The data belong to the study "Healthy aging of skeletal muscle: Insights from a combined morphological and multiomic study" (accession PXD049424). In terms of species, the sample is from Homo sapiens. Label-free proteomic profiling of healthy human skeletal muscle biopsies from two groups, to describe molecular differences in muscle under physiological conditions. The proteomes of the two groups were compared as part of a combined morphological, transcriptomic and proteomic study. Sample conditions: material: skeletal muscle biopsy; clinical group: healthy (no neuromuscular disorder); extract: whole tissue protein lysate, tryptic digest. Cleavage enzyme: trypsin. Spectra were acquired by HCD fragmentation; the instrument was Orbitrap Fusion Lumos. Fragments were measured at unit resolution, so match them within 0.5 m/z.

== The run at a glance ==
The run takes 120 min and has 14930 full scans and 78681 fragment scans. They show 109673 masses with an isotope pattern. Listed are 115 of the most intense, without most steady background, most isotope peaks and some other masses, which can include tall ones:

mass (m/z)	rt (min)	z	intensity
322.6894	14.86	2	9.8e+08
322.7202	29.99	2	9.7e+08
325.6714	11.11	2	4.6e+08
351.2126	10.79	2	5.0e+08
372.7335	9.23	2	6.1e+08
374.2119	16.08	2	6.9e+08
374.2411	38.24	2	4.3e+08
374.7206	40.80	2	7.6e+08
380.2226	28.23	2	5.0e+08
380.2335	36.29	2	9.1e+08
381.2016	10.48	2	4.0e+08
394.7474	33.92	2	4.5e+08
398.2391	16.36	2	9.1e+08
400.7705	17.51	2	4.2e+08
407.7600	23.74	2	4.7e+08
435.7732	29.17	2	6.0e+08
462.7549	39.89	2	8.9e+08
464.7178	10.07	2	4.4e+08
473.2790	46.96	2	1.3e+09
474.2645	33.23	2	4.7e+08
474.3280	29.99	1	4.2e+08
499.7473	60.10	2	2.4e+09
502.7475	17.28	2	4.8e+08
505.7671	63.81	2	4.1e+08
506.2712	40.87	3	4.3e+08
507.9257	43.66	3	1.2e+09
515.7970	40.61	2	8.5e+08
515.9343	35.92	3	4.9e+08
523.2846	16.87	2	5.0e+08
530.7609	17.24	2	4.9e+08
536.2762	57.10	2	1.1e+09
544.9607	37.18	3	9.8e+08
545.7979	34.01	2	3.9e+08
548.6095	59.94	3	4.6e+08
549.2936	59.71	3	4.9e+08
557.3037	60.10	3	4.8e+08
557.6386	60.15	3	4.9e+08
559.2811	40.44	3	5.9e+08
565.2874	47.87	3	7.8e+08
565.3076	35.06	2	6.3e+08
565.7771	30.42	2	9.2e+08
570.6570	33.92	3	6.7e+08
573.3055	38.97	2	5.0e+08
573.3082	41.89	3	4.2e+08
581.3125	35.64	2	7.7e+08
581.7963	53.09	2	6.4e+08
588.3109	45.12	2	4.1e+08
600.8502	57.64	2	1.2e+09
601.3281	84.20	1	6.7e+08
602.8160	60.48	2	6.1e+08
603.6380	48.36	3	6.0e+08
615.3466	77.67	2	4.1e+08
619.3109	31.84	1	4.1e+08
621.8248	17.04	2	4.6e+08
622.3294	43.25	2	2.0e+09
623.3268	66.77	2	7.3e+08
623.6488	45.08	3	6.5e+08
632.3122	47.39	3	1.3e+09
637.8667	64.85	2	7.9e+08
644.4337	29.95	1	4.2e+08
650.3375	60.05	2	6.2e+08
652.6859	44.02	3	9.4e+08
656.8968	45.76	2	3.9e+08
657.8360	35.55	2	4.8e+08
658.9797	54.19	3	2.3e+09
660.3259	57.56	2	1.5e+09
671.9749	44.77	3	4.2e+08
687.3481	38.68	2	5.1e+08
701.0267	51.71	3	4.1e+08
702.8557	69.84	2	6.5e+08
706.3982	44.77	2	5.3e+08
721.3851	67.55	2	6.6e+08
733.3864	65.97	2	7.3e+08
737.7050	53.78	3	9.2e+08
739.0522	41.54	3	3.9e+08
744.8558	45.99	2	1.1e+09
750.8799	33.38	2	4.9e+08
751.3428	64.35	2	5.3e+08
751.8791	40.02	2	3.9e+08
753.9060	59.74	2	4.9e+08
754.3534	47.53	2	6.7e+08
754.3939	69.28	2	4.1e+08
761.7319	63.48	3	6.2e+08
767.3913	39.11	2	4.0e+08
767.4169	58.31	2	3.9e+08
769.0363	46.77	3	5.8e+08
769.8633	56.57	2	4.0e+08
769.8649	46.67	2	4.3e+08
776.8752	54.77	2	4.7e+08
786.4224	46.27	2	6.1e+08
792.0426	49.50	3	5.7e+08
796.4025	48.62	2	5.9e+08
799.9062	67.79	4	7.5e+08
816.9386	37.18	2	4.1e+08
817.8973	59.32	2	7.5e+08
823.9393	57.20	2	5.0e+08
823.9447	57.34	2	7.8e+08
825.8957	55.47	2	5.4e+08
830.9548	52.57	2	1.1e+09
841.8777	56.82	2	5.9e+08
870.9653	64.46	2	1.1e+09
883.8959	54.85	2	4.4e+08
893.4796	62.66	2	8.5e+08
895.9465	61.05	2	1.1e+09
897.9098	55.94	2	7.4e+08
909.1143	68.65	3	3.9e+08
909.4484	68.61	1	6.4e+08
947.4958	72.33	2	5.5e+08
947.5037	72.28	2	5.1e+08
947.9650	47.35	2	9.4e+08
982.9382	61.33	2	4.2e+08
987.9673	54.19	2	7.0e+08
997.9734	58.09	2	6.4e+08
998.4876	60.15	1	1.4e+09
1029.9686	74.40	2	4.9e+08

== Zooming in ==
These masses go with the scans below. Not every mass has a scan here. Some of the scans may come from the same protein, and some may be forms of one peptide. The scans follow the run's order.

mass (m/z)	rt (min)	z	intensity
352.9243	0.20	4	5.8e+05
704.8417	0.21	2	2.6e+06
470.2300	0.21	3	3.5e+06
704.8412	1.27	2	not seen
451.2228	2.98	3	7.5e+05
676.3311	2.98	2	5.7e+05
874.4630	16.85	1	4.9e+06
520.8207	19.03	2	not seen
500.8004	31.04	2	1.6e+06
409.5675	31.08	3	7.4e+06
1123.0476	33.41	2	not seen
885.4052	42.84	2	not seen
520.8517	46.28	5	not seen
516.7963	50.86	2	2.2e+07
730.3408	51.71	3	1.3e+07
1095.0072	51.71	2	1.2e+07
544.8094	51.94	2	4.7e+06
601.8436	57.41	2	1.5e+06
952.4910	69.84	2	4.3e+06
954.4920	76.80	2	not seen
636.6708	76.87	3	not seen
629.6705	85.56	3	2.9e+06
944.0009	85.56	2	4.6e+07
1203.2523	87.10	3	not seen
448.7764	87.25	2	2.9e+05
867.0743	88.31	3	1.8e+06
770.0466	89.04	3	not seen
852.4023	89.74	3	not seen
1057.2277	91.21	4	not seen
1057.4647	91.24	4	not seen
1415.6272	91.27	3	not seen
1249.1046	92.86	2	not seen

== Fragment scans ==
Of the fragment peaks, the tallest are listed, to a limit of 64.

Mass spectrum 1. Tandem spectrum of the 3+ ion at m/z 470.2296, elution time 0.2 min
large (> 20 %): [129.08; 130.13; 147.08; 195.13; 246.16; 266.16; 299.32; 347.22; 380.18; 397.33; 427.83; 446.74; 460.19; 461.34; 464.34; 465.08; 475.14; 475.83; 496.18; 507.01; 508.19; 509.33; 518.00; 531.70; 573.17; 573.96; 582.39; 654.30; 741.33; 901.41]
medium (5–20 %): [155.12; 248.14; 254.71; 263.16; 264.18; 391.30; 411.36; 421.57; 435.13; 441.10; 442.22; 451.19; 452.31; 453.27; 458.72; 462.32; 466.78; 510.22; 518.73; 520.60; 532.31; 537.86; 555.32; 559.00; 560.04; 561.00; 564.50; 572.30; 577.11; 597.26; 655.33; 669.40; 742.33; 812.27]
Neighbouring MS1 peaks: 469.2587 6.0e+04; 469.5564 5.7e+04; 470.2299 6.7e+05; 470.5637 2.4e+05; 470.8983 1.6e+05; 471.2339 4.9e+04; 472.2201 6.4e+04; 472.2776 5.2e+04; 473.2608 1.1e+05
Interpretation: AGHNQC[Carbamidomethyl]SGHLTVK
Confidence in the match: 99%
From: Titin (TTN, Q8WZ42)
Explained peaks:
* 129.08 = b2
* 147.08 = y1
* 246.16 = y2
* 248.14 = b3-H2O or y7³⁺
* 254.71 = b5²⁺
* 266.16 = b3
* 299.32 = y5²⁺
* 347.22 = y3
* 380.18 = b4
* 427.83 = y11³⁺
* 446.74 = y12³⁺
* 451.19 = y8²⁺
* 460.19 = y4
* 464.34 = prec-H2O³⁺
* 475.14 = b9²⁺
* 531.70 = b10²⁺
* 572.30 = y10²⁺
* 573.17 = b11-H2O²⁺
* 582.39 = b11²⁺
* 597.26 = y5
* 654.30 = y6
* 669.40 = y12²⁺
* 741.33 = y7
* 742.33 = y7 iso1
* 812.27 = b8
* 901.41 = y8

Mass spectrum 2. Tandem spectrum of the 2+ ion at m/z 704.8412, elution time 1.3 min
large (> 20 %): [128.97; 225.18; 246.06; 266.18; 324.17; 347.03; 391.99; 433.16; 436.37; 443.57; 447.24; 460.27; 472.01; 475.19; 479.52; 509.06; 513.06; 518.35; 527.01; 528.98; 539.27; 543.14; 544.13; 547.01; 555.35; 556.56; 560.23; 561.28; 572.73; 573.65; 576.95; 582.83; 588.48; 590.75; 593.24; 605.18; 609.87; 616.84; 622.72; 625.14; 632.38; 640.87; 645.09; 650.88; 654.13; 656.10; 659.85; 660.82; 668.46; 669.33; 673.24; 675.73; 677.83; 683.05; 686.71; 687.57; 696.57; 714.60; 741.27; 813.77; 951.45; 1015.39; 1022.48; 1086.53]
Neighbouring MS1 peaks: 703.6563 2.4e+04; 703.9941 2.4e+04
Same neutral mass as scan 1, in a different charge state. Recurring here: that scan's b2, b3, y2, y4 and y7.
Interpretation: AGHNQC[Carbamidomethyl]SGHLTVK
Confidence in the match: 99%
From: Titin (TTN, Q8WZ42)
Explained peaks:
* 128.97 = b2
* 246.06 = y2
* 266.18 = b3
* 460.27 = y4
* 640.87 = y11²⁺
* 741.27 = y7

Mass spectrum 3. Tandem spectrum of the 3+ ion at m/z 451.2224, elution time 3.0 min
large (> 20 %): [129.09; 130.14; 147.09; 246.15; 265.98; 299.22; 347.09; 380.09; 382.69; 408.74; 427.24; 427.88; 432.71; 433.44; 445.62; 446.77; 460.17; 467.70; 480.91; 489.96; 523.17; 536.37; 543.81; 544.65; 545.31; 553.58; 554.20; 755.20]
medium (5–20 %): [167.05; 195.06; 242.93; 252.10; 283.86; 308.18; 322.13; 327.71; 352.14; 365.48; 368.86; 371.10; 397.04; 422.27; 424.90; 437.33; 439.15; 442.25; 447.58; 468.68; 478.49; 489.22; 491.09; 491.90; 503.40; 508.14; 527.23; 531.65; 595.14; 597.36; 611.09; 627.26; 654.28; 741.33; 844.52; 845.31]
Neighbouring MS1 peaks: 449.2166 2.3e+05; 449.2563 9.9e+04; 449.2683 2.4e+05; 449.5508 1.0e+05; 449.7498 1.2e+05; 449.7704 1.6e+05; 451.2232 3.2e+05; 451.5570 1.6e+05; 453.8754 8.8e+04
Relative to scan 1, the neutral mass is about 57.02 Da lighter. Recurring here: that scan's y1, y2, y3, y4, y5, y5²⁺, y6 and y7. Moved by the same mass, divided by the ion's charge: that scan's b8 to 755.20, b9²⁺ to 446.77, b10²⁺ to 503.40, b11²⁺ to 553.58, y8 to 844.52.
Interpretation: AGHNQCSGHLTVK
Confidence in the match: 99%
From: Titin (TTN, Q8WZ42)
Explained peaks:
* 129.09 = b2
* 147.09 = y1
* 246.15 = y2
* 265.98 = b3
* 299.22 = y5²⁺
* 327.71 = y6²⁺
* 347.09 = y3
* 371.10 = y7²⁺
* 380.09 = b4
* 408.74 = y11³⁺
* 442.25 = y4-H2O
* 446.77 = b9²⁺
* 460.17 = y4
* 503.40 = b10²⁺
* 508.14 = b5
* 543.81 = y10²⁺
* 553.58 = b11²⁺
* 597.36 = y5
* 611.09 = b6
* 654.28 = y6
* 741.33 = y7
* 755.20 = b8
* 844.52 = y8

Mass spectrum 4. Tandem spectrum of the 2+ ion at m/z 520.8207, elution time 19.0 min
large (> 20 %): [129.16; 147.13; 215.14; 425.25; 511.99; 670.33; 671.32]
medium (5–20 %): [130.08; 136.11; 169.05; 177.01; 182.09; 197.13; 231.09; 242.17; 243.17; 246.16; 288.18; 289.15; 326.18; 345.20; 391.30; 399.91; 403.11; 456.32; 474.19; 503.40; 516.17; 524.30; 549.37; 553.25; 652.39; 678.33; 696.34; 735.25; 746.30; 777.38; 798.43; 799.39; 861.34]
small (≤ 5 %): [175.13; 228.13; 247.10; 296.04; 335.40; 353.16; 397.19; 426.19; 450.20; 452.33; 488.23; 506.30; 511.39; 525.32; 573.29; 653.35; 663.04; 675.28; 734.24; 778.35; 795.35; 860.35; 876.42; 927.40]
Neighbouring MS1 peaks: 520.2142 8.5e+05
Interpretation: ELKPVEVVK
Confidence in the match: 99%
From: Titin (TTN, Q8WZ42)
Explained peaks:
* 129.16 = y1-H2O
* 147.13 = y1
* 215.14 = a2
* 228.13 = y2-H2O
* 246.16 = y2
* 345.20 = y3
* 353.16 = b3-H2O
* 399.91 = y7²⁺
* 450.20 = b4-H2O
* 456.32 = y8²⁺ or y4-H2O
* 474.19 = y4
* 511.99 = prec-H2O²⁺
* 549.37 = b5-H2O
* 573.29 = y5
* 652.39 = y6-H2O
* 670.33 = y6
* 671.32 = y6 iso1
* 678.33 = b6-H2O
* 696.34 = b6
* 777.38 = b7-H2O
* 795.35 = b7
* 798.43 = y7
* 799.39 = y7 iso1
* 876.42 = b8-H2O

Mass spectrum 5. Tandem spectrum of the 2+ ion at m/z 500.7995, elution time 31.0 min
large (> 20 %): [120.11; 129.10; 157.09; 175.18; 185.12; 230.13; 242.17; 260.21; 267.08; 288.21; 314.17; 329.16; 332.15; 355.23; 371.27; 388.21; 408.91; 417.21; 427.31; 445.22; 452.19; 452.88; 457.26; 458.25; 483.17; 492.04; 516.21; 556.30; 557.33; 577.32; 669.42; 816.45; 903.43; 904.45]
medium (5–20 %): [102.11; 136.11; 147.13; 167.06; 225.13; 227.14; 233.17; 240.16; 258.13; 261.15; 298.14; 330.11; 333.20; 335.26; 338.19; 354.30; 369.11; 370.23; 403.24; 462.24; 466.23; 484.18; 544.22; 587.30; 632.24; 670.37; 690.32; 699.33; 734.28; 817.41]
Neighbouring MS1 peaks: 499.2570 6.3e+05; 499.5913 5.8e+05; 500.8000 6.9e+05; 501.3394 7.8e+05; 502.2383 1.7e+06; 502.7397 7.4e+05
Interpretation: PSFLVKPGR
Confidence in the match: 99%
From: Titin (TTN, Q8WZ42)
Explained peaks:
* 120.11 = immonium F
* 157.09 = a2 or y1-H2O
* 167.06 = b2-H2O
* 175.18 = y1
* 185.12 = b2
* 314.17 = b3-H2O
* 329.16 = y3
* 332.15 = b3
* 335.26 = y6²⁺
* 408.91 = y7²⁺
* 417.21 = a4
* 445.22 = b4
* 452.19 = y8²⁺
* 457.26 = y4
* 458.25 = y4 iso1
* 492.04 = prec-H2O²⁺
* 544.22 = b5
* 556.30 = y5
* 557.33 = y5 iso1
* 669.42 = y6
* 670.37 = y6 iso1
* 816.45 = y7
* 817.41 = y7 iso1
* 903.43 = y8
* 904.45 = y8 iso1

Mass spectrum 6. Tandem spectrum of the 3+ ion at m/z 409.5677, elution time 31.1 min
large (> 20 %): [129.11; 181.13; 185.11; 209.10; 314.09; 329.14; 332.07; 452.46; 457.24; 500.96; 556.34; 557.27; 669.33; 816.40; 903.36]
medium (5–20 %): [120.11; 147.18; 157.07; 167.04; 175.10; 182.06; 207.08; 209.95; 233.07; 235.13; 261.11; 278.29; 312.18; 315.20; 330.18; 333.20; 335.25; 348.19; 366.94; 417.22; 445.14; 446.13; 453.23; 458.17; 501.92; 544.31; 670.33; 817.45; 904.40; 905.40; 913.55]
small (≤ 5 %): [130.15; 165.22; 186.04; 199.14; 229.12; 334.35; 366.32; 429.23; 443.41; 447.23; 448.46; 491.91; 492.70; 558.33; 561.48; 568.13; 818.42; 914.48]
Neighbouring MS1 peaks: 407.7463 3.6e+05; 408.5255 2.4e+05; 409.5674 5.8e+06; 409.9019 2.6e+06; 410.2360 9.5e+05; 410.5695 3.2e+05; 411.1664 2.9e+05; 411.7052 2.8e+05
Compared with scan 5, the neutral mass is about 226.10 Da heavier. The two peak together, so the shorter may have broken off the longer in the ion source. Shared peaks include that scan's y3, y4, y5, y6, y6²⁺, y7, y8 and y8²⁺.
Interpretation: EPPSFLVKPGR
Confidence in the match: 99%
From: Titin (TTN, Q8WZ42)
Explained peaks:
* 120.11 = immonium F
* 157.07 = y1-H2O
* 165.22 = y3²⁺
* 175.10 = y1
* 209.10 = b2-H2O
* 229.12 = y4²⁺
* 312.18 = y3-NH3
* 329.14 = y3
* 335.25 = y6²⁺
* 452.46 = y8²⁺
* 457.24 = y4
* 458.17 = y4 iso1
* 500.96 = y9²⁺
* 556.34 = y5
* 557.27 = y5 iso1
* 669.33 = y6
* 670.33 = y6 iso1
* 816.40 = y7
* 903.36 = y8
* 904.40 = y8 iso1

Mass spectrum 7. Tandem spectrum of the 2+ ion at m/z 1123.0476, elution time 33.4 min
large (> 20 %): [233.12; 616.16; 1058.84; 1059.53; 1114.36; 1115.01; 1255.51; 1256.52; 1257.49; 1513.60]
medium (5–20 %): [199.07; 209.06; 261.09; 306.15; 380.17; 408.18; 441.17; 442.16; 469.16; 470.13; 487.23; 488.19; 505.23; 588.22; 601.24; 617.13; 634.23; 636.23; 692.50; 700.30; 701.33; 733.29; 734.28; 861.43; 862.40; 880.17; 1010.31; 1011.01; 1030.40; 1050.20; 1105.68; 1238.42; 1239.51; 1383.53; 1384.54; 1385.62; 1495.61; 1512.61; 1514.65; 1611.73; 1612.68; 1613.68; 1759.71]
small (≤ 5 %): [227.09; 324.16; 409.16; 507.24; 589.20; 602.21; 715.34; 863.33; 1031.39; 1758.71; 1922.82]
Interpretation: EPPYFVEKPQSQDVNPNTR
Confidence in the match: 99%
From: Titin (TTN, Q8WZ42)
Explained peaks:
* 199.07 = a2
* 209.06 = b2-H2O
* 227.09 = b2
* 306.15 = b3-H2O
* 324.16 = b3
* 469.16 = b4-H2O or y4-H2O
* 487.23 = y4 or b4
* 601.24 = y5
* 616.16 = b5-H2O
* 617.13 = b5-H2O iso1
* 634.23 = b5
* 692.50 = y12²⁺
* 700.30 = y6
* 701.33 = y6 iso1
* 715.34 = b6-H2O
* 733.29 = b6
* 862.40 = b7
* 863.33 = b7 iso1
* 1010.31 = y17²⁺
* 1030.40 = y9
* 1031.39 = y9 iso1
* 1058.84 = y18²⁺
* 1059.53 = a9
* 1114.36 = prec-H2O²⁺
* 1115.01 = prec-NH3²⁺
* 1238.42 = y11-NH3
* 1255.51 = y11
* 1383.53 = y12
* 1384.54 = y12 iso1
* 1495.61 = y13-NH3
* 1512.61 = y13
* 1611.73 = y14
* 1758.71 = b15

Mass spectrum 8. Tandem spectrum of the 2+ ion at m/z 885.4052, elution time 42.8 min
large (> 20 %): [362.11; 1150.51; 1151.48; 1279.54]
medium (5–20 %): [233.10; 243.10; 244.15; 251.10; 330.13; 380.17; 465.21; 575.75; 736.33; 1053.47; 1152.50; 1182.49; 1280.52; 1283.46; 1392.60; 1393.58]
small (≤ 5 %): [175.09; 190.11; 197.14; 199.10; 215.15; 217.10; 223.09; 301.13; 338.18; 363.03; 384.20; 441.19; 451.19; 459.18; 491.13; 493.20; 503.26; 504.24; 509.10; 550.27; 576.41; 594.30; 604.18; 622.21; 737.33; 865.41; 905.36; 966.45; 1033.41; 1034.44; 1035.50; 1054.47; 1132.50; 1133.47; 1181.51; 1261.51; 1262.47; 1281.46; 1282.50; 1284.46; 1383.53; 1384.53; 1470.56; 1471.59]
Interpretation: NGQSTTFEC[Carbamidomethyl]Q[Deamidated]ITGTPK
Confidence in the match: 85%
From: Titin (TTN, Q8WZ42)
Explained peaks:
* 244.15 = y2
* 384.20 = y4-H2O
* 503.26 = y5
* 736.33 = b7
* 737.33 = b7 iso1
* 865.41 = b8
* 905.36 = y8
* 1034.44 = y9
* 1181.51 = y10
* 1282.50 = y11
* 1383.53 = y12
* 1470.56 = y13

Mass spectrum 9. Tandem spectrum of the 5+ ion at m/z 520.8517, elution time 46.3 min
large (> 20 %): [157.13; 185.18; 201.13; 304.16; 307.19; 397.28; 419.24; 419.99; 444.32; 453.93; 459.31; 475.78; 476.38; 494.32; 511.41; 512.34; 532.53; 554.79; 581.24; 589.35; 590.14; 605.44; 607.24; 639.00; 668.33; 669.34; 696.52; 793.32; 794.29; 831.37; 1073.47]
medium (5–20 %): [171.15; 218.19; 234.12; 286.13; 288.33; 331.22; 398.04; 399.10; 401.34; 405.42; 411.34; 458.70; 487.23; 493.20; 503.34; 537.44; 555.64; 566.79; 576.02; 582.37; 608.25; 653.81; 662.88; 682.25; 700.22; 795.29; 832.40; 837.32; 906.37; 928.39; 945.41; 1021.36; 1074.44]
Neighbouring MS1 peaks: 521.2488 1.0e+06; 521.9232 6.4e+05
Interpretation: NFHTSIHILNVDTSDIGEYHC[Carbamidomethyl]K
Confidence in the match: 99%
From: Titin (TTN, Q8WZ42)
Explained peaks:
* 234.12 = a2
* 304.16 = y4²⁺
* 307.19 = y2
* 397.28 = y6²⁺
* 399.10 = b3
* 419.24 = b7²⁺
* 444.32 = y3
* 453.93 = y7²⁺
* 475.78 = b8²⁺
* 511.41 = y8²⁺
* 532.53 = b9²⁺
* 554.79 = y9²⁺
* 589.35 = b10²⁺ or y4-H2O
* 605.44 = y10²⁺
* 607.24 = y4
* 608.25 = y4 iso1
* 639.00 = b11²⁺
* 662.88 = y11²⁺
* 682.25 = b6-H2O
* 696.52 = b12²⁺
* 700.22 = b6
* 793.32 = y6
* 794.29 = y6 iso1
* 837.32 = b7
* 906.37 = y7
* 1021.36 = y8

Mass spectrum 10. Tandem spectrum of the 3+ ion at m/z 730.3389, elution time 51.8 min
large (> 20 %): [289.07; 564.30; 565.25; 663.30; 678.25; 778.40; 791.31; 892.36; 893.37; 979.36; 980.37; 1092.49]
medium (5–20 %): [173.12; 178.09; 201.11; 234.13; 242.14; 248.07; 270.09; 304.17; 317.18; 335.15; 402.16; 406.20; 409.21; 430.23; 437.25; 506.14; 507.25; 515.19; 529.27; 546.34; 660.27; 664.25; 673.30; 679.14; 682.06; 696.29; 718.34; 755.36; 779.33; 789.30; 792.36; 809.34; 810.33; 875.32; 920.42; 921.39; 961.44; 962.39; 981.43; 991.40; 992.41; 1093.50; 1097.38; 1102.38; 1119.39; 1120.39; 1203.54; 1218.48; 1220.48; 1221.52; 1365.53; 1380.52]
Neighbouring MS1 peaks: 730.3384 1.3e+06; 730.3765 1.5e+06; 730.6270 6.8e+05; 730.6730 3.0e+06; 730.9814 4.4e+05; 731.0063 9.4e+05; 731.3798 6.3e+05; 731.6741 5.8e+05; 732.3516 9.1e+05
Interpretation: ATDSGTYIC[Carbamidomethyl]QLSNDVGTATSK
Confidence in the match: 99%
From: Titin (TTN, Q8WZ42)
Explained peaks:
* 173.12 = b2
* 234.13 = y2
* 270.09 = b3-H2O
* 317.18 = y3-H2O
* 335.15 = y3
* 406.20 = y4
* 507.25 = y5
* 515.19 = b6-H2O
* 564.30 = y6
* 565.25 = y6 iso1
* 663.30 = y7
* 664.25 = y7 iso1
* 678.25 = b7-H2O
* 679.14 = b7-H2O iso1
* 696.29 = b7
* 778.40 = y8
* 779.33 = y8 iso1
* 791.31 = b8-H2O
* 792.36 = b8-H2O iso1
* 809.34 = b8
* 810.33 = b8 iso1
* 892.36 = y9
* 893.37 = y9 iso1
* 961.44 = y10-H2O
* 962.39 = y10-NH3
* 979.36 = y10
* 980.37 = y10 iso1
* 1092.49 = y11
* 1093.50 = y11 iso1
* 1097.38 = b10
* 1203.54 = y12-NH3
* 1220.48 = y12
* 1221.52 = y12 iso1
* 1380.52 = y13

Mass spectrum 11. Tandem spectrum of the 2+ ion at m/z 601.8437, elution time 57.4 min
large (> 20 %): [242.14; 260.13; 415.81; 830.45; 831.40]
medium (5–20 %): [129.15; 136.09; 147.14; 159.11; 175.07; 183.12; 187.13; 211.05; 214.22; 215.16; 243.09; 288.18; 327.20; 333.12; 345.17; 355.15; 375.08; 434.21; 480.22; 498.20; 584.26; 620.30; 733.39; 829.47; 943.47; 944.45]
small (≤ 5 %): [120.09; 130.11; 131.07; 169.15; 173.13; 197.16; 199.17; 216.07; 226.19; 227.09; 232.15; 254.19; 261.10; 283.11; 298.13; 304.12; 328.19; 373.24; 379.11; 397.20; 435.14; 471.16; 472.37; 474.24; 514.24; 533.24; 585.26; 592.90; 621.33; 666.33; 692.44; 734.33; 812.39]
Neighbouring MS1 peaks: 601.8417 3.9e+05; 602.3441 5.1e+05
Interpretation: TGTLPISVTWK
Confidence in the match: 99%
From: Titin (TTN, Q8WZ42)
Explained peaks:
* 129.15 = y1-H2O
* 131.07 = a2
* 147.14 = y1
* 232.15 = a3
* 242.14 = b3-H2O
* 260.13 = b3
* 333.12 = y2
* 345.17 = a4
* 355.15 = b4-H2O
* 373.24 = b4
* 415.81 = y7²⁺
* 434.21 = y3
* 435.14 = y3 iso1
* 533.24 = y4
* 620.30 = y5
* 621.33 = y5 iso1
* 733.39 = y6
* 734.33 = y6 iso1
* 812.39 = y7-H2O
* 830.45 = y7
* 831.40 = y7 iso1
* 943.47 = y8
* 944.45 = y8 iso1

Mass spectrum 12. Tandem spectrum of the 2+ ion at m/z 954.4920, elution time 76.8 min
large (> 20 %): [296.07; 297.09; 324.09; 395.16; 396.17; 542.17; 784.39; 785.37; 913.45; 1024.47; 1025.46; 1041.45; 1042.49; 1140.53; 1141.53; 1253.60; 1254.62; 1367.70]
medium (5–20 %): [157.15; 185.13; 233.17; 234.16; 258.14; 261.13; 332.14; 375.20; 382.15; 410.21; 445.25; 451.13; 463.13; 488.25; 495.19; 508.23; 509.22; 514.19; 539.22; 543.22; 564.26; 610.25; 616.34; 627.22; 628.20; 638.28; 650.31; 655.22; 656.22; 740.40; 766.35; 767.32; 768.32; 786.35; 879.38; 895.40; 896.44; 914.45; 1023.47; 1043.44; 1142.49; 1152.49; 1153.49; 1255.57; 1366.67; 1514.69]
Interpretation: C[Carbamidomethyl]YAFLLVQEPAQIVEK
Confidence in the match: 90%
From: Titin (TTN, Q8WZ42)
Explained peaks:
* 258.14 = y2-H2O
* 296.07 = a2
* 324.09 = b2
* 375.20 = y3
* 395.16 = b3
* 396.17 = b3 iso1
* 488.25 = y4
* 514.19 = a4
* 542.17 = b4
* 543.22 = b4 iso1
* 616.34 = y5
* 627.22 = a5
* 655.22 = b5
* 740.40 = a6
* 766.35 = y7-H2O
* 768.32 = b6
* 784.39 = y7
* 785.37 = y7 iso1
* 895.40 = y8-H2O
* 896.44 = y8-NH3
* 913.45 = y8
* 914.45 = y8 iso1
* 1023.47 = y9-H2O
* 1024.47 = y9-NH3
* 1041.45 = y9
* 1140.53 = y10
* 1253.60 = y11
* 1366.67 = y12

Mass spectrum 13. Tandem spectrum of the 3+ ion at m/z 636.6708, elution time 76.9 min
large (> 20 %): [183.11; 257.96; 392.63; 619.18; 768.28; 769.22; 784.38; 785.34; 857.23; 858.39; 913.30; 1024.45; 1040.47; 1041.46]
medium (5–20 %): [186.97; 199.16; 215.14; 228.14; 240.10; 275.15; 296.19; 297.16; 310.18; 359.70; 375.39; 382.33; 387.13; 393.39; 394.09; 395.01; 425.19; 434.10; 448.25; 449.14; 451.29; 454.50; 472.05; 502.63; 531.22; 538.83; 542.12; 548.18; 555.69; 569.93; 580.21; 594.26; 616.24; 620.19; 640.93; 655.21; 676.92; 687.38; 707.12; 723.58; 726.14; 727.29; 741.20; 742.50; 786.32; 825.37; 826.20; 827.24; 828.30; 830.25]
The same neutral mass as scan 12, in a different charge state and at about the same time. Recurring here: scan 12's b3, b4, b5, b6, y5, y7 and y9.
Interpretation: C[Carbamidomethyl]YAFLLVQEPAQIVEK
Confidence in the match: 99%
From: Titin (TTN, Q8WZ42)
Explained peaks:
* 257.96 = y2-H2O
* 392.63 = y7²⁺
* 395.01 = b3
* 542.12 = b4
* 616.24 = y5
* 655.21 = b5
* 687.38 = y6
* 768.28 = b6
* 784.38 = y7
* 785.34 = y7 iso1
* 1041.46 = y9

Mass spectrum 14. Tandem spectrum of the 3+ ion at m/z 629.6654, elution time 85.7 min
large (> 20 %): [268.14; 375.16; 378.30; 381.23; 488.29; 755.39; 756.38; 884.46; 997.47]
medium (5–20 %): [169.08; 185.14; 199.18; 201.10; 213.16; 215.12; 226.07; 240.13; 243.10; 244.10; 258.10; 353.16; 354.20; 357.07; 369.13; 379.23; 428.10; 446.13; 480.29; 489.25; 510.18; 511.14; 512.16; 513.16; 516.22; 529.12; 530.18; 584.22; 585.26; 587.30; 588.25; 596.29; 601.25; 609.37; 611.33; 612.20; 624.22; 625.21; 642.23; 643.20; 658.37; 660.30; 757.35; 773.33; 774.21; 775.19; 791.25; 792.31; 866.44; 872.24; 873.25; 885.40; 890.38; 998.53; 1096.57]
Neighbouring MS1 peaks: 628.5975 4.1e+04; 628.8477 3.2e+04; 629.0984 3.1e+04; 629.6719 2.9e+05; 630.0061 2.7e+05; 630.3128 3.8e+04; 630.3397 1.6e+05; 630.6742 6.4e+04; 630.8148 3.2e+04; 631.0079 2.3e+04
Interpretation: ENMATLMVLEPAVIVEK
Confidence in the match: 90%
From: Titin (TTN, Q8WZ42)
Explained peaks:
* 226.07 = b2-H2O
* 258.10 = y2-H2O
* 357.07 = b3-H2O or y3-H2O
* 375.16 = y3
* 378.30 = y7²⁺
* 428.10 = b4-H2O
* 446.13 = b4
* 488.29 = y4
* 489.25 = y4 iso1
* 529.12 = b5-H2O
* 587.30 = y5
* 658.37 = y6
* 660.30 = b6
* 755.39 = y7
* 756.38 = y7 iso1
* 773.33 = b7-H2O
* 791.25 = b7
* 792.31 = b7 iso1
* 866.44 = y8-H2O
* 884.46 = y8
* 885.40 = y8 iso1
* 890.38 = b8
* 997.47 = y9
* 998.53 = y9 iso1
* 1096.57 = y10

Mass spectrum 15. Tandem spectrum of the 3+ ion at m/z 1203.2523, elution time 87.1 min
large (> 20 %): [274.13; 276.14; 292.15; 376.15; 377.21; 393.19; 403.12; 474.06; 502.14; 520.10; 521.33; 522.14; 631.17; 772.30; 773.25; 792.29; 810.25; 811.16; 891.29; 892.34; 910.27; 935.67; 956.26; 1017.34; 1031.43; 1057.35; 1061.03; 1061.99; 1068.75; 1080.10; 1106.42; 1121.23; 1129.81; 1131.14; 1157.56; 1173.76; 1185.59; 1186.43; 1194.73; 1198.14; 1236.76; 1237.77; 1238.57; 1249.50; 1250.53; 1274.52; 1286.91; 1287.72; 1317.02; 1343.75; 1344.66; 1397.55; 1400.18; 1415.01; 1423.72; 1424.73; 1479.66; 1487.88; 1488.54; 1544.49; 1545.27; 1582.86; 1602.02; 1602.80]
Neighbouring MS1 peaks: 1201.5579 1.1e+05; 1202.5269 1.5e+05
Interpretation: GSFIDLEC[Carbamidomethyl]IVAGSHPISIQWFKDDQEISASEK via the M+1 peak
Confidence in the match: 35%
Alternatives: GSFIDLEC[Carbamidomethyl]IVAGSHPISIQ[Deamidated]WFKDDQEISASEK [35%]; GSFIDLEC[Carbamidomethyl]IVAGSHPISIQWFKDDQ[Deamidated]EISASEK [5%]
From: Titin (TTN, Q8WZ42), if the peptide is right
Explained peaks for the leading candidate:
* 274.13 = b3-H2O
* 276.14 = y2
* 292.15 = b3
* 377.21 = a4
* 502.14 = b5-H2O
* 520.10 = b5
* 521.33 = y5
* 792.29 = b15²⁺ or y13²⁺
* 891.29 = y8
* 892.34 = b17²⁺
* 956.26 = y16²⁺
* 1017.34 = b9-H2O
* 1061.03 = y18²⁺
* 1106.42 = b20²⁺ or a10
* 1121.23 = y10
* 1129.81 = y19²⁺
* 1249.50 = y11
* 1250.53 = y11 iso1
* 1286.91 = y23²⁺
* 1487.88 = y26²⁺
* 1544.49 = y27²⁺
* 1582.86 = y13
* 1602.02 = y28²⁺

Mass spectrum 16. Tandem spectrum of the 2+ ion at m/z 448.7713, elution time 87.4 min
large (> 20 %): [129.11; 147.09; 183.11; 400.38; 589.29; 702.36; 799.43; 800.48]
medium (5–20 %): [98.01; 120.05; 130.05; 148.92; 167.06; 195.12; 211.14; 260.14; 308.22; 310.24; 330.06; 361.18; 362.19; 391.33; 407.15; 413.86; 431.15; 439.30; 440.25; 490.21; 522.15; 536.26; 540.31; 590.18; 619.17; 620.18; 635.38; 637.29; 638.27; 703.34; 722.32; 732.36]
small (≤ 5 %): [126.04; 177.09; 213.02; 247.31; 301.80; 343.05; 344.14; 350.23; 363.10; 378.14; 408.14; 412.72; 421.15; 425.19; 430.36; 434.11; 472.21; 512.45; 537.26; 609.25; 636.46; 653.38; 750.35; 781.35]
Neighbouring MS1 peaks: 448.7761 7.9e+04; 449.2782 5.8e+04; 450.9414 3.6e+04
Interpretation: PPIVETLK
Confidence in the match: 90%
From: Titin (TTN, Q8WZ42)
Explained peaks:
* 129.11 = y1-H2O
* 147.09 = y1
* 167.06 = a2
* 177.09 = b2-H2O
* 195.12 = b2
* 260.14 = y2
* 308.22 = b3
* 344.14 = y3-NH3
* 361.18 = y3
* 400.38 = y7²⁺
* 407.15 = b4
* 408.14 = b4 iso1
* 472.21 = y4-H2O
* 490.21 = y4
* 536.26 = b5
* 537.26 = b5 iso1
* 589.29 = y5
* 590.18 = y5 iso1
* 609.25 = a6
* 637.29 = b6
* 638.27 = b6 iso1
* 702.36 = y6
* 703.34 = y6 iso1
* 732.36 = b7-H2O
* 750.35 = b7
* 781.35 = y7-H2O
* 799.43 = y7
* 800.48 = y7 iso1

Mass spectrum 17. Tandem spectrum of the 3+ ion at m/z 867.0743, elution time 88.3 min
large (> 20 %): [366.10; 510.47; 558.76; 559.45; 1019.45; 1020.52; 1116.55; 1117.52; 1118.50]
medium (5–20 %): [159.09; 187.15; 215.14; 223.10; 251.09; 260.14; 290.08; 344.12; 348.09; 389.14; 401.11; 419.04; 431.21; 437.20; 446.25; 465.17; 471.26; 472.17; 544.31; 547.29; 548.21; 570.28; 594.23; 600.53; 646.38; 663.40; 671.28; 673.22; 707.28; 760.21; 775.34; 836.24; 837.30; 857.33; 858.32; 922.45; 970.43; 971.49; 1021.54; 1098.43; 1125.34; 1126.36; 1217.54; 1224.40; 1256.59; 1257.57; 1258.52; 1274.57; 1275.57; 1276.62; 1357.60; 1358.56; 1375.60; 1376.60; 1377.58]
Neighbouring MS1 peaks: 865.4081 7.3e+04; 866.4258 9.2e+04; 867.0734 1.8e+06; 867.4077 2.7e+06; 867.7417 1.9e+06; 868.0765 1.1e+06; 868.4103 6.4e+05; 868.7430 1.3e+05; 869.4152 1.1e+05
Interpretation: YSDVELEC[Carbamidomethyl]EVTGTPPFEVTWLK
Confidence in the match: 90%
From: Titin (TTN, Q8WZ42)
Explained peaks:
* 159.09 = immonium W
* 223.10 = a2
* 251.09 = b2
* 260.14 = y2
* 348.09 = b3-H2O
* 366.10 = b3
* 446.25 = y3
* 465.17 = b4
* 510.47 = y8²⁺
* 547.29 = y4
* 548.21 = y4 iso1
* 558.76 = y9²⁺
* 594.23 = b5
* 646.38 = y5
* 663.40 = b11²⁺
* 707.28 = b6
* 775.34 = y6
* 836.24 = b7
* 837.30 = b7 iso1
* 922.45 = y7
* 1019.45 = y8
* 1020.52 = y8 iso1
* 1116.55 = y9
* 1125.34 = b9
* 1126.36 = b9 iso1
* 1217.54 = y10
* 1224.40 = b10
* 1256.59 = y11-H2O
* 1257.57 = y11-H2O iso1
* 1274.57 = y11
* 1275.57 = y11 iso1
* 1357.60 = y12-H2O
* 1358.56 = y12-H2O iso1
* 1375.60 = y12
* 1376.60 = y12 iso1

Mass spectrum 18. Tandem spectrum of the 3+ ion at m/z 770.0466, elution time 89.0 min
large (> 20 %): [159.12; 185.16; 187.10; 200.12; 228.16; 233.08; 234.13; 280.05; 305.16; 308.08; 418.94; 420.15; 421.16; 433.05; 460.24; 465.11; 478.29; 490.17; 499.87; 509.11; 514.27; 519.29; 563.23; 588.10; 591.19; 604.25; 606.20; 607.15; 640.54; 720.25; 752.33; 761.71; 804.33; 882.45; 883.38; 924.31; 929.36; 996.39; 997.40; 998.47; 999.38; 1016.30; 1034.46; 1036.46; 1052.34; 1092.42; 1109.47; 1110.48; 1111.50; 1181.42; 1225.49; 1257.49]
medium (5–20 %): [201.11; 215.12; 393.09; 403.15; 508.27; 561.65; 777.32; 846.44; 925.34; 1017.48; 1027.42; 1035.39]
Interpretation: C[Carbamidomethyl]FIGLEGSTSFLNLYSVDASK
Confidence in the match: 99%
From: Titin (TTN, Q8WZ42)
Explained peaks:
* 234.13 = y2
* 280.05 = a2
* 305.16 = y3
* 308.08 = b2
* 393.09 = a3
* 403.15 = b3-H2O or y4-NH3
* 420.15 = y4
* 460.24 = b4-H2O
* 478.29 = b4
* 519.29 = y5
* 563.23 = a5
* 591.19 = b5
* 606.20 = y6
* 607.15 = y6 iso1
* 720.25 = b6
* 752.33 = y7-NH3
* 777.32 = b7
* 846.44 = b8-H2O
* 882.45 = y8
* 883.38 = y8 iso1
* 996.39 = y9
* 997.40 = y9 iso1
* 1034.46 = b10-H2O
* 1035.39 = b10-H2O iso1
* 1052.34 = b10
* 1109.47 = y10

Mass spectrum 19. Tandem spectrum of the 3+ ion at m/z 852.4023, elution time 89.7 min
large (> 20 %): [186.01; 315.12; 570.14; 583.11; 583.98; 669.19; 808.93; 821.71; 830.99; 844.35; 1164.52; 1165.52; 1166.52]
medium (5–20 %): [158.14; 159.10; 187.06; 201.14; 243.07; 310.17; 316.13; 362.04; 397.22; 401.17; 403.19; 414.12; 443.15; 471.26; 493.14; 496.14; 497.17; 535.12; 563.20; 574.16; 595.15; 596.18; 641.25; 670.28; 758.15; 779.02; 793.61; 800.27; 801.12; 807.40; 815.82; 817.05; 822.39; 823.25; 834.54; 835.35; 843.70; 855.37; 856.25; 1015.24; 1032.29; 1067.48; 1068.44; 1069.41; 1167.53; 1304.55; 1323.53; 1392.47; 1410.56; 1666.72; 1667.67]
Interpretation: unknown

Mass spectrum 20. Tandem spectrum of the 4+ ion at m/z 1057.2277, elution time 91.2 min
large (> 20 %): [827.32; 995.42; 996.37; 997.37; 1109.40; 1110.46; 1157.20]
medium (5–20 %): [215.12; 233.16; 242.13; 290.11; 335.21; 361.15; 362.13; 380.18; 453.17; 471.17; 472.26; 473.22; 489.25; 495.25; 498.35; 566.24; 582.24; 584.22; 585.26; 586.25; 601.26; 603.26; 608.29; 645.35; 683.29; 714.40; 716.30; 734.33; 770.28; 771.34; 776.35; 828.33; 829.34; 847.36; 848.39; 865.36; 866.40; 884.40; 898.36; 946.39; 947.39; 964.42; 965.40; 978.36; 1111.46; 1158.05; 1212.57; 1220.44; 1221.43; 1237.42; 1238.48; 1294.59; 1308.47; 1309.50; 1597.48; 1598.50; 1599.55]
Interpretation: MTFIDSVAVIQMNNLSTEDSGDFIC[Carbamidomethyl]EAQNPAGSTSC[Carbamidomethyl]STK
Confidence in the match: 90%
From: Titin (TTN, Q8WZ42)
Explained peaks:
* 215.12 = b2-H2O
* 233.16 = b2
* 335.21 = y3
* 362.13 = b3-H2O
* 380.18 = b3
* 495.25 = y4
* 498.35 = y10²⁺
* 582.24 = y5
* 603.26 = b11²⁺
* 608.29 = b5
* 683.29 = y6
* 770.28 = y7
* 776.35 = b7-H2O
* 827.32 = y8
* 828.33 = y8 iso1
* 847.36 = b8-H2O
* 865.36 = b8
* 866.40 = b8 iso1
* 898.36 = y9
* 946.39 = b9-H2O
* 947.39 = b9-H2O iso1
* 964.42 = b9
* 965.40 = b9 iso1
* 978.36 = y10-NH3
* 995.42 = y10
* 996.37 = y10 iso1
* 1109.40 = y11
* 1110.46 = y11 iso1
* 1220.44 = y12-NH3
* 1221.43 = y12-NH3 iso1
* 1237.42 = y12
* 1238.48 = y12 iso1
* 1308.47 = y13
* 1309.50 = y13 iso1
* 1597.48 = y15
* 1598.50 = y15 iso1

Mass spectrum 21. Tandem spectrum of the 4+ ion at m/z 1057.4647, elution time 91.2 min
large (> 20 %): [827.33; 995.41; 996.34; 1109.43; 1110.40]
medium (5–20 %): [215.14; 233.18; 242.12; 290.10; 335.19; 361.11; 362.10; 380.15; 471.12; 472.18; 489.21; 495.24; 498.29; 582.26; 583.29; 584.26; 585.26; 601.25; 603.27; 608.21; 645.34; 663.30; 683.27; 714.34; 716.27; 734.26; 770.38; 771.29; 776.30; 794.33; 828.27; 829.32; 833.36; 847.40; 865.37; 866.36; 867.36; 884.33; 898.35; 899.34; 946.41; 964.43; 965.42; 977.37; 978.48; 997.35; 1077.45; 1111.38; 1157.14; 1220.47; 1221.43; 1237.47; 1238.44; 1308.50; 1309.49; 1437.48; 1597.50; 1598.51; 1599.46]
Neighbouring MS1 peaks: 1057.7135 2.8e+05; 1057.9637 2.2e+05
Interpretation: MTFIDSVAVIQMN[Deamidated]NLSTEDSGDFIC[Carbamidomethyl]EAQNPAGSTSC[Carbamidomethyl]STK
Confidence in the match: 25%
Alternatives: MTFIDSVAVIQMNN[Deamidated]LSTEDSGDFIC[Carbamidomethyl]EAQNPAGSTSC[Carbamidomethyl]STK [25%]; MTFIDSVAVIQMNNLSTEDSGDFIC[Carbamidomethyl]EAQNPAGSTSC[Carbamidomethyl]STK via the M+1 peak [20%]; MTFIDSVAVIQMNNLSTEDSGDFIC[Carbamidomethyl]EAQN[Deamidated]PAGSTSC[Carbamidomethyl]STK [10%]
From: Titin (TTN, Q8WZ42)
Explained peaks for the leading candidate:
* 215.14 = b2-H2O
* 233.18 = b2
* 335.19 = y3
* 362.10 = b3-H2O
* 380.15 = b3
* 495.24 = y4
* 498.29 = y10²⁺
* 582.26 = y5
* 583.29 = y5 iso1
* 603.27 = b11²⁺
* 608.21 = b5
* 683.27 = y6
* 770.38 = y7
* 776.30 = b7-H2O
* 794.33 = b7
* 827.33 = y8
* 828.27 = y8 iso1
* 847.40 = b8-H2O
* 865.37 = b8
* 866.36 = b8 iso1
* 898.35 = y9
* 899.34 = y9 iso1
* 946.41 = b9-H2O
* 964.43 = b9
* 965.42 = b9 iso1
* 977.37 = y10-H2O
* 995.41 = y10
* 996.34 = y10 iso1
* 1077.45 = b10
* 1109.43 = y11
* 1110.40 = y11 iso1
* 1220.47 = y12-NH3
* 1221.43 = y12-NH3 iso1
* 1237.47 = y12
* 1238.44 = y12 iso1
* 1308.50 = y13
* 1309.49 = y13 iso1
* 1597.50 = y15
* 1598.51 = y15 iso1

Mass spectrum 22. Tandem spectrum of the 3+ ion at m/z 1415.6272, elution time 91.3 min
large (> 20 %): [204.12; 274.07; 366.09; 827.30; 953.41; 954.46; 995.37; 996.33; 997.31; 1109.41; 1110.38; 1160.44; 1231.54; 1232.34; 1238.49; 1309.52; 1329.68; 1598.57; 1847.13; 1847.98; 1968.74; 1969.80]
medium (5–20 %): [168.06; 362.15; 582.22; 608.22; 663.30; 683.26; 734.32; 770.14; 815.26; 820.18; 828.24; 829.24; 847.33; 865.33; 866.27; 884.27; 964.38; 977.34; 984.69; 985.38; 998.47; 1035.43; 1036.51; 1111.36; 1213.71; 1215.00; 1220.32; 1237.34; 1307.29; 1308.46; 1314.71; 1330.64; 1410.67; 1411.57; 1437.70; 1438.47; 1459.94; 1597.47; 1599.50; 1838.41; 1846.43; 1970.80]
Interpretation: MTFIDSVAVIQM[Oxidation]NNLSTEDSGDFIC[Carbamidomethyl]EAQNPAGSTSC[Carbamidomethyl]STK via the M+3 peak
Confidence in the match: 40%
Alternatives: MTFIDSVAVIQM[Oxidation]N[Deamidated]NLSTEDSGDFIC[Carbamidomethyl]EAQNPAGSTSC[Carbamidomethyl]STK via the M+2 peak [20%]; MTFIDSVAVIQM[Oxidation]NN[Deamidated]LSTEDSGDFIC[Carbamidomethyl]EAQNPAGSTSC[Carbamidomethyl]STK via the M+2 peak [10%]; MTFIDSVAVIQM[Oxidation]NNLSTEDSGDFIC[Carbamidomethyl]EAQN[Deamidated]PAGSTSC[Carbamidomethyl]STK via the M+2 peak [10%]
The 1 Da shift has two readings: isotope or deamidation.
From: Titin (TTN, Q8WZ42), if the peptide is right
Explained peaks for the leading candidate:
* 168.06 = y3²⁺
* 362.15 = b3-H2O
* 582.22 = y5
* 608.22 = b5
* 683.26 = y6
* 770.14 = y7
* 827.30 = y8
* 828.24 = y8 iso1
* 847.33 = b8-H2O or b15²⁺
* 865.33 = b8
* 964.38 = b9
* 977.34 = y10-H2O
* 995.37 = y10
* 996.33 = y10 iso1
* 1109.41 = y11
* 1110.38 = y11 iso1
* 1231.54 = y23²⁺
* 1237.34 = y12
* 1308.46 = y13
* 1437.70 = y14
* 1597.47 = y15

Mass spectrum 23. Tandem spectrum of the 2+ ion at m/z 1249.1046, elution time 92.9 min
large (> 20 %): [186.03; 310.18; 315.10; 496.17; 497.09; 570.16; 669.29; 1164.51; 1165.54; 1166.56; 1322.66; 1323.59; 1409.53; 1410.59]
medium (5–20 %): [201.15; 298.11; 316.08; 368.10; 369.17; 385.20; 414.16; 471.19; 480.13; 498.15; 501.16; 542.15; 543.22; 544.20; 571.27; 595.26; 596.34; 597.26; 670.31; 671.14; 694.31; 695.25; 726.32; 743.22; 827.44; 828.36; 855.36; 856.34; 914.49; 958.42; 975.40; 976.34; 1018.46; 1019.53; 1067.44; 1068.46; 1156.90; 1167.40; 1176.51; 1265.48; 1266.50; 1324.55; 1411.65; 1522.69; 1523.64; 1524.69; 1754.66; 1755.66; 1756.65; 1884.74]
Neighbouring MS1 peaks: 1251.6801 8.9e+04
Interpretation: NAEVSLECELSGTPPFEVVWYK
Confidence in the match: 99%
From: Titin (TTN, Q8WZ42)
Explained peaks:
* 186.03 = b2
* 298.11 = b3-NH3
* 310.18 = y2
* 315.10 = b3
* 414.16 = b4
* 496.17 = y3
* 501.16 = b5
* 595.26 = y4
* 694.31 = y5
* 695.25 = y5 iso1
* 726.32 = b7-NH3
* 743.22 = b7
* 828.36 = b8-H2O
* 958.42 = b9-NH3
* 975.40 = b9
* 976.34 = b9 iso1
* 1067.44 = y8
* 1164.51 = y9
* 1265.48 = y10
* 1266.50 = y10 iso1
* 1322.66 = y11
* 1409.53 = y12
* 1522.69 = y13
* 1754.66 = y15
* 1884.74 = b18-H2O

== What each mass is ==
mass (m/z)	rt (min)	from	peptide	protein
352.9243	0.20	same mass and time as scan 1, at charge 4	AGHNQC[Carbamidomethyl]SGHLTVK	TTN
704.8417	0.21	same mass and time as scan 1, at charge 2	AGHNQC[Carbamidomethyl]SGHLTVK	TTN
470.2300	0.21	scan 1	AGHNQC[Carbamidomethyl]SGHLTVK	TTN
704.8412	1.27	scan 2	AGHNQC[Carbamidomethyl]SGHLTVK	TTN
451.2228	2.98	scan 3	AGHNQCSGHLTVK	TTN
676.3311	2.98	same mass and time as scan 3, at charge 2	AGHNQCSGHLTVK	TTN
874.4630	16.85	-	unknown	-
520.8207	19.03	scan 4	ELKPVEVVK	TTN
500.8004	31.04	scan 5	PSFLVKPGR	TTN
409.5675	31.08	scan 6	EPPSFLVKPGR	TTN
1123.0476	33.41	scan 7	EPPYFVEKPQSQDVNPNTR	TTN
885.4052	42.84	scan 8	NGQSTTFEC[Carbamidomethyl]Q[Deamidated]ITGTPK	TTN
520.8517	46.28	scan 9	NFHTSIHILNVDTSDIGEYHC[Carbamidomethyl]K	TTN
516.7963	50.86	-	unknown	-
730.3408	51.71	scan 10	ATDSGTYIC[Carbamidomethyl]QLSNDVGTATSK	TTN
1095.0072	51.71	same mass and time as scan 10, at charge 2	ATDSGTYIC[Carbamidomethyl]QLSNDVGTATSK	TTN
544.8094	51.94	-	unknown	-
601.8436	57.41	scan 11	TGTLPISVTWK	TTN
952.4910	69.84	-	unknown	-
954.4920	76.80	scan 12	C[Carbamidomethyl]YAFLLVQEPAQIVEK	TTN
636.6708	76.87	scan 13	C[Carbamidomethyl]YAFLLVQEPAQIVEK	TTN
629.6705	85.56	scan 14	ENMATLMVLEPAVIVEK	TTN
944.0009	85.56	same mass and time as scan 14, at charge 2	ENMATLMVLEPAVIVEK	TTN
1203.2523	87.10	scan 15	GSFIDLEC[Carbamidomethyl]IVAGSHPISIQWFKDDQEISASEK via the M+1 peak (only a guess)	TTN, if the peptide is right
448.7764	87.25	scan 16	PPIVETLK	TTN
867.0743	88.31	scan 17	YSDVELEC[Carbamidomethyl]EVTGTPPFEVTWLK	TTN
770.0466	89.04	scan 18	C[Carbamidomethyl]FIGLEGSTSFLNLYSVDASK	TTN
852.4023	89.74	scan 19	unknown	-
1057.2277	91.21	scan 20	MTFIDSVAVIQMNNLSTEDSGDFIC[Carbamidomethyl]EAQNPAGSTSC[Carbamidomethyl]STK	TTN
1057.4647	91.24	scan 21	MTFIDSVAVIQMN[Deamidated]NLSTEDSGDFIC[Carbamidomethyl]EAQNPAGSTSC[Carbamidomethyl]STK (modification uncertain)	TTN
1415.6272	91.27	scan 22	MTFIDSVAVIQM[Oxidation]NNLSTEDSGDFIC[Carbamidomethyl]EAQNPAGSTSC[Carbamidomethyl]STK via the M+3 peak (only a guess)	TTN, if the peptide is right
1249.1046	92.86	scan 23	NAEVSLECELSGTPPFEVVWYK	TTN

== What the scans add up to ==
- Scans 1, 2, 3, 4, 5, 6, 7, 8, 9, 10, 11, 12, 13, 14, 16, 17, 18, 20, 21 and 23: 16 peptides of Titin (TTN, Q8WZ42). These scans cover residues 5680-5711, 5759-5779, 5802-5817, 5887-5917, 6058-6073, 6255-6265, 6303-6323, 6399-6437, 6450-6479, 6496-6517, 6620-6636 and 6937-6947 of its 34350 residues. Scans 15 and 22 may belong here too.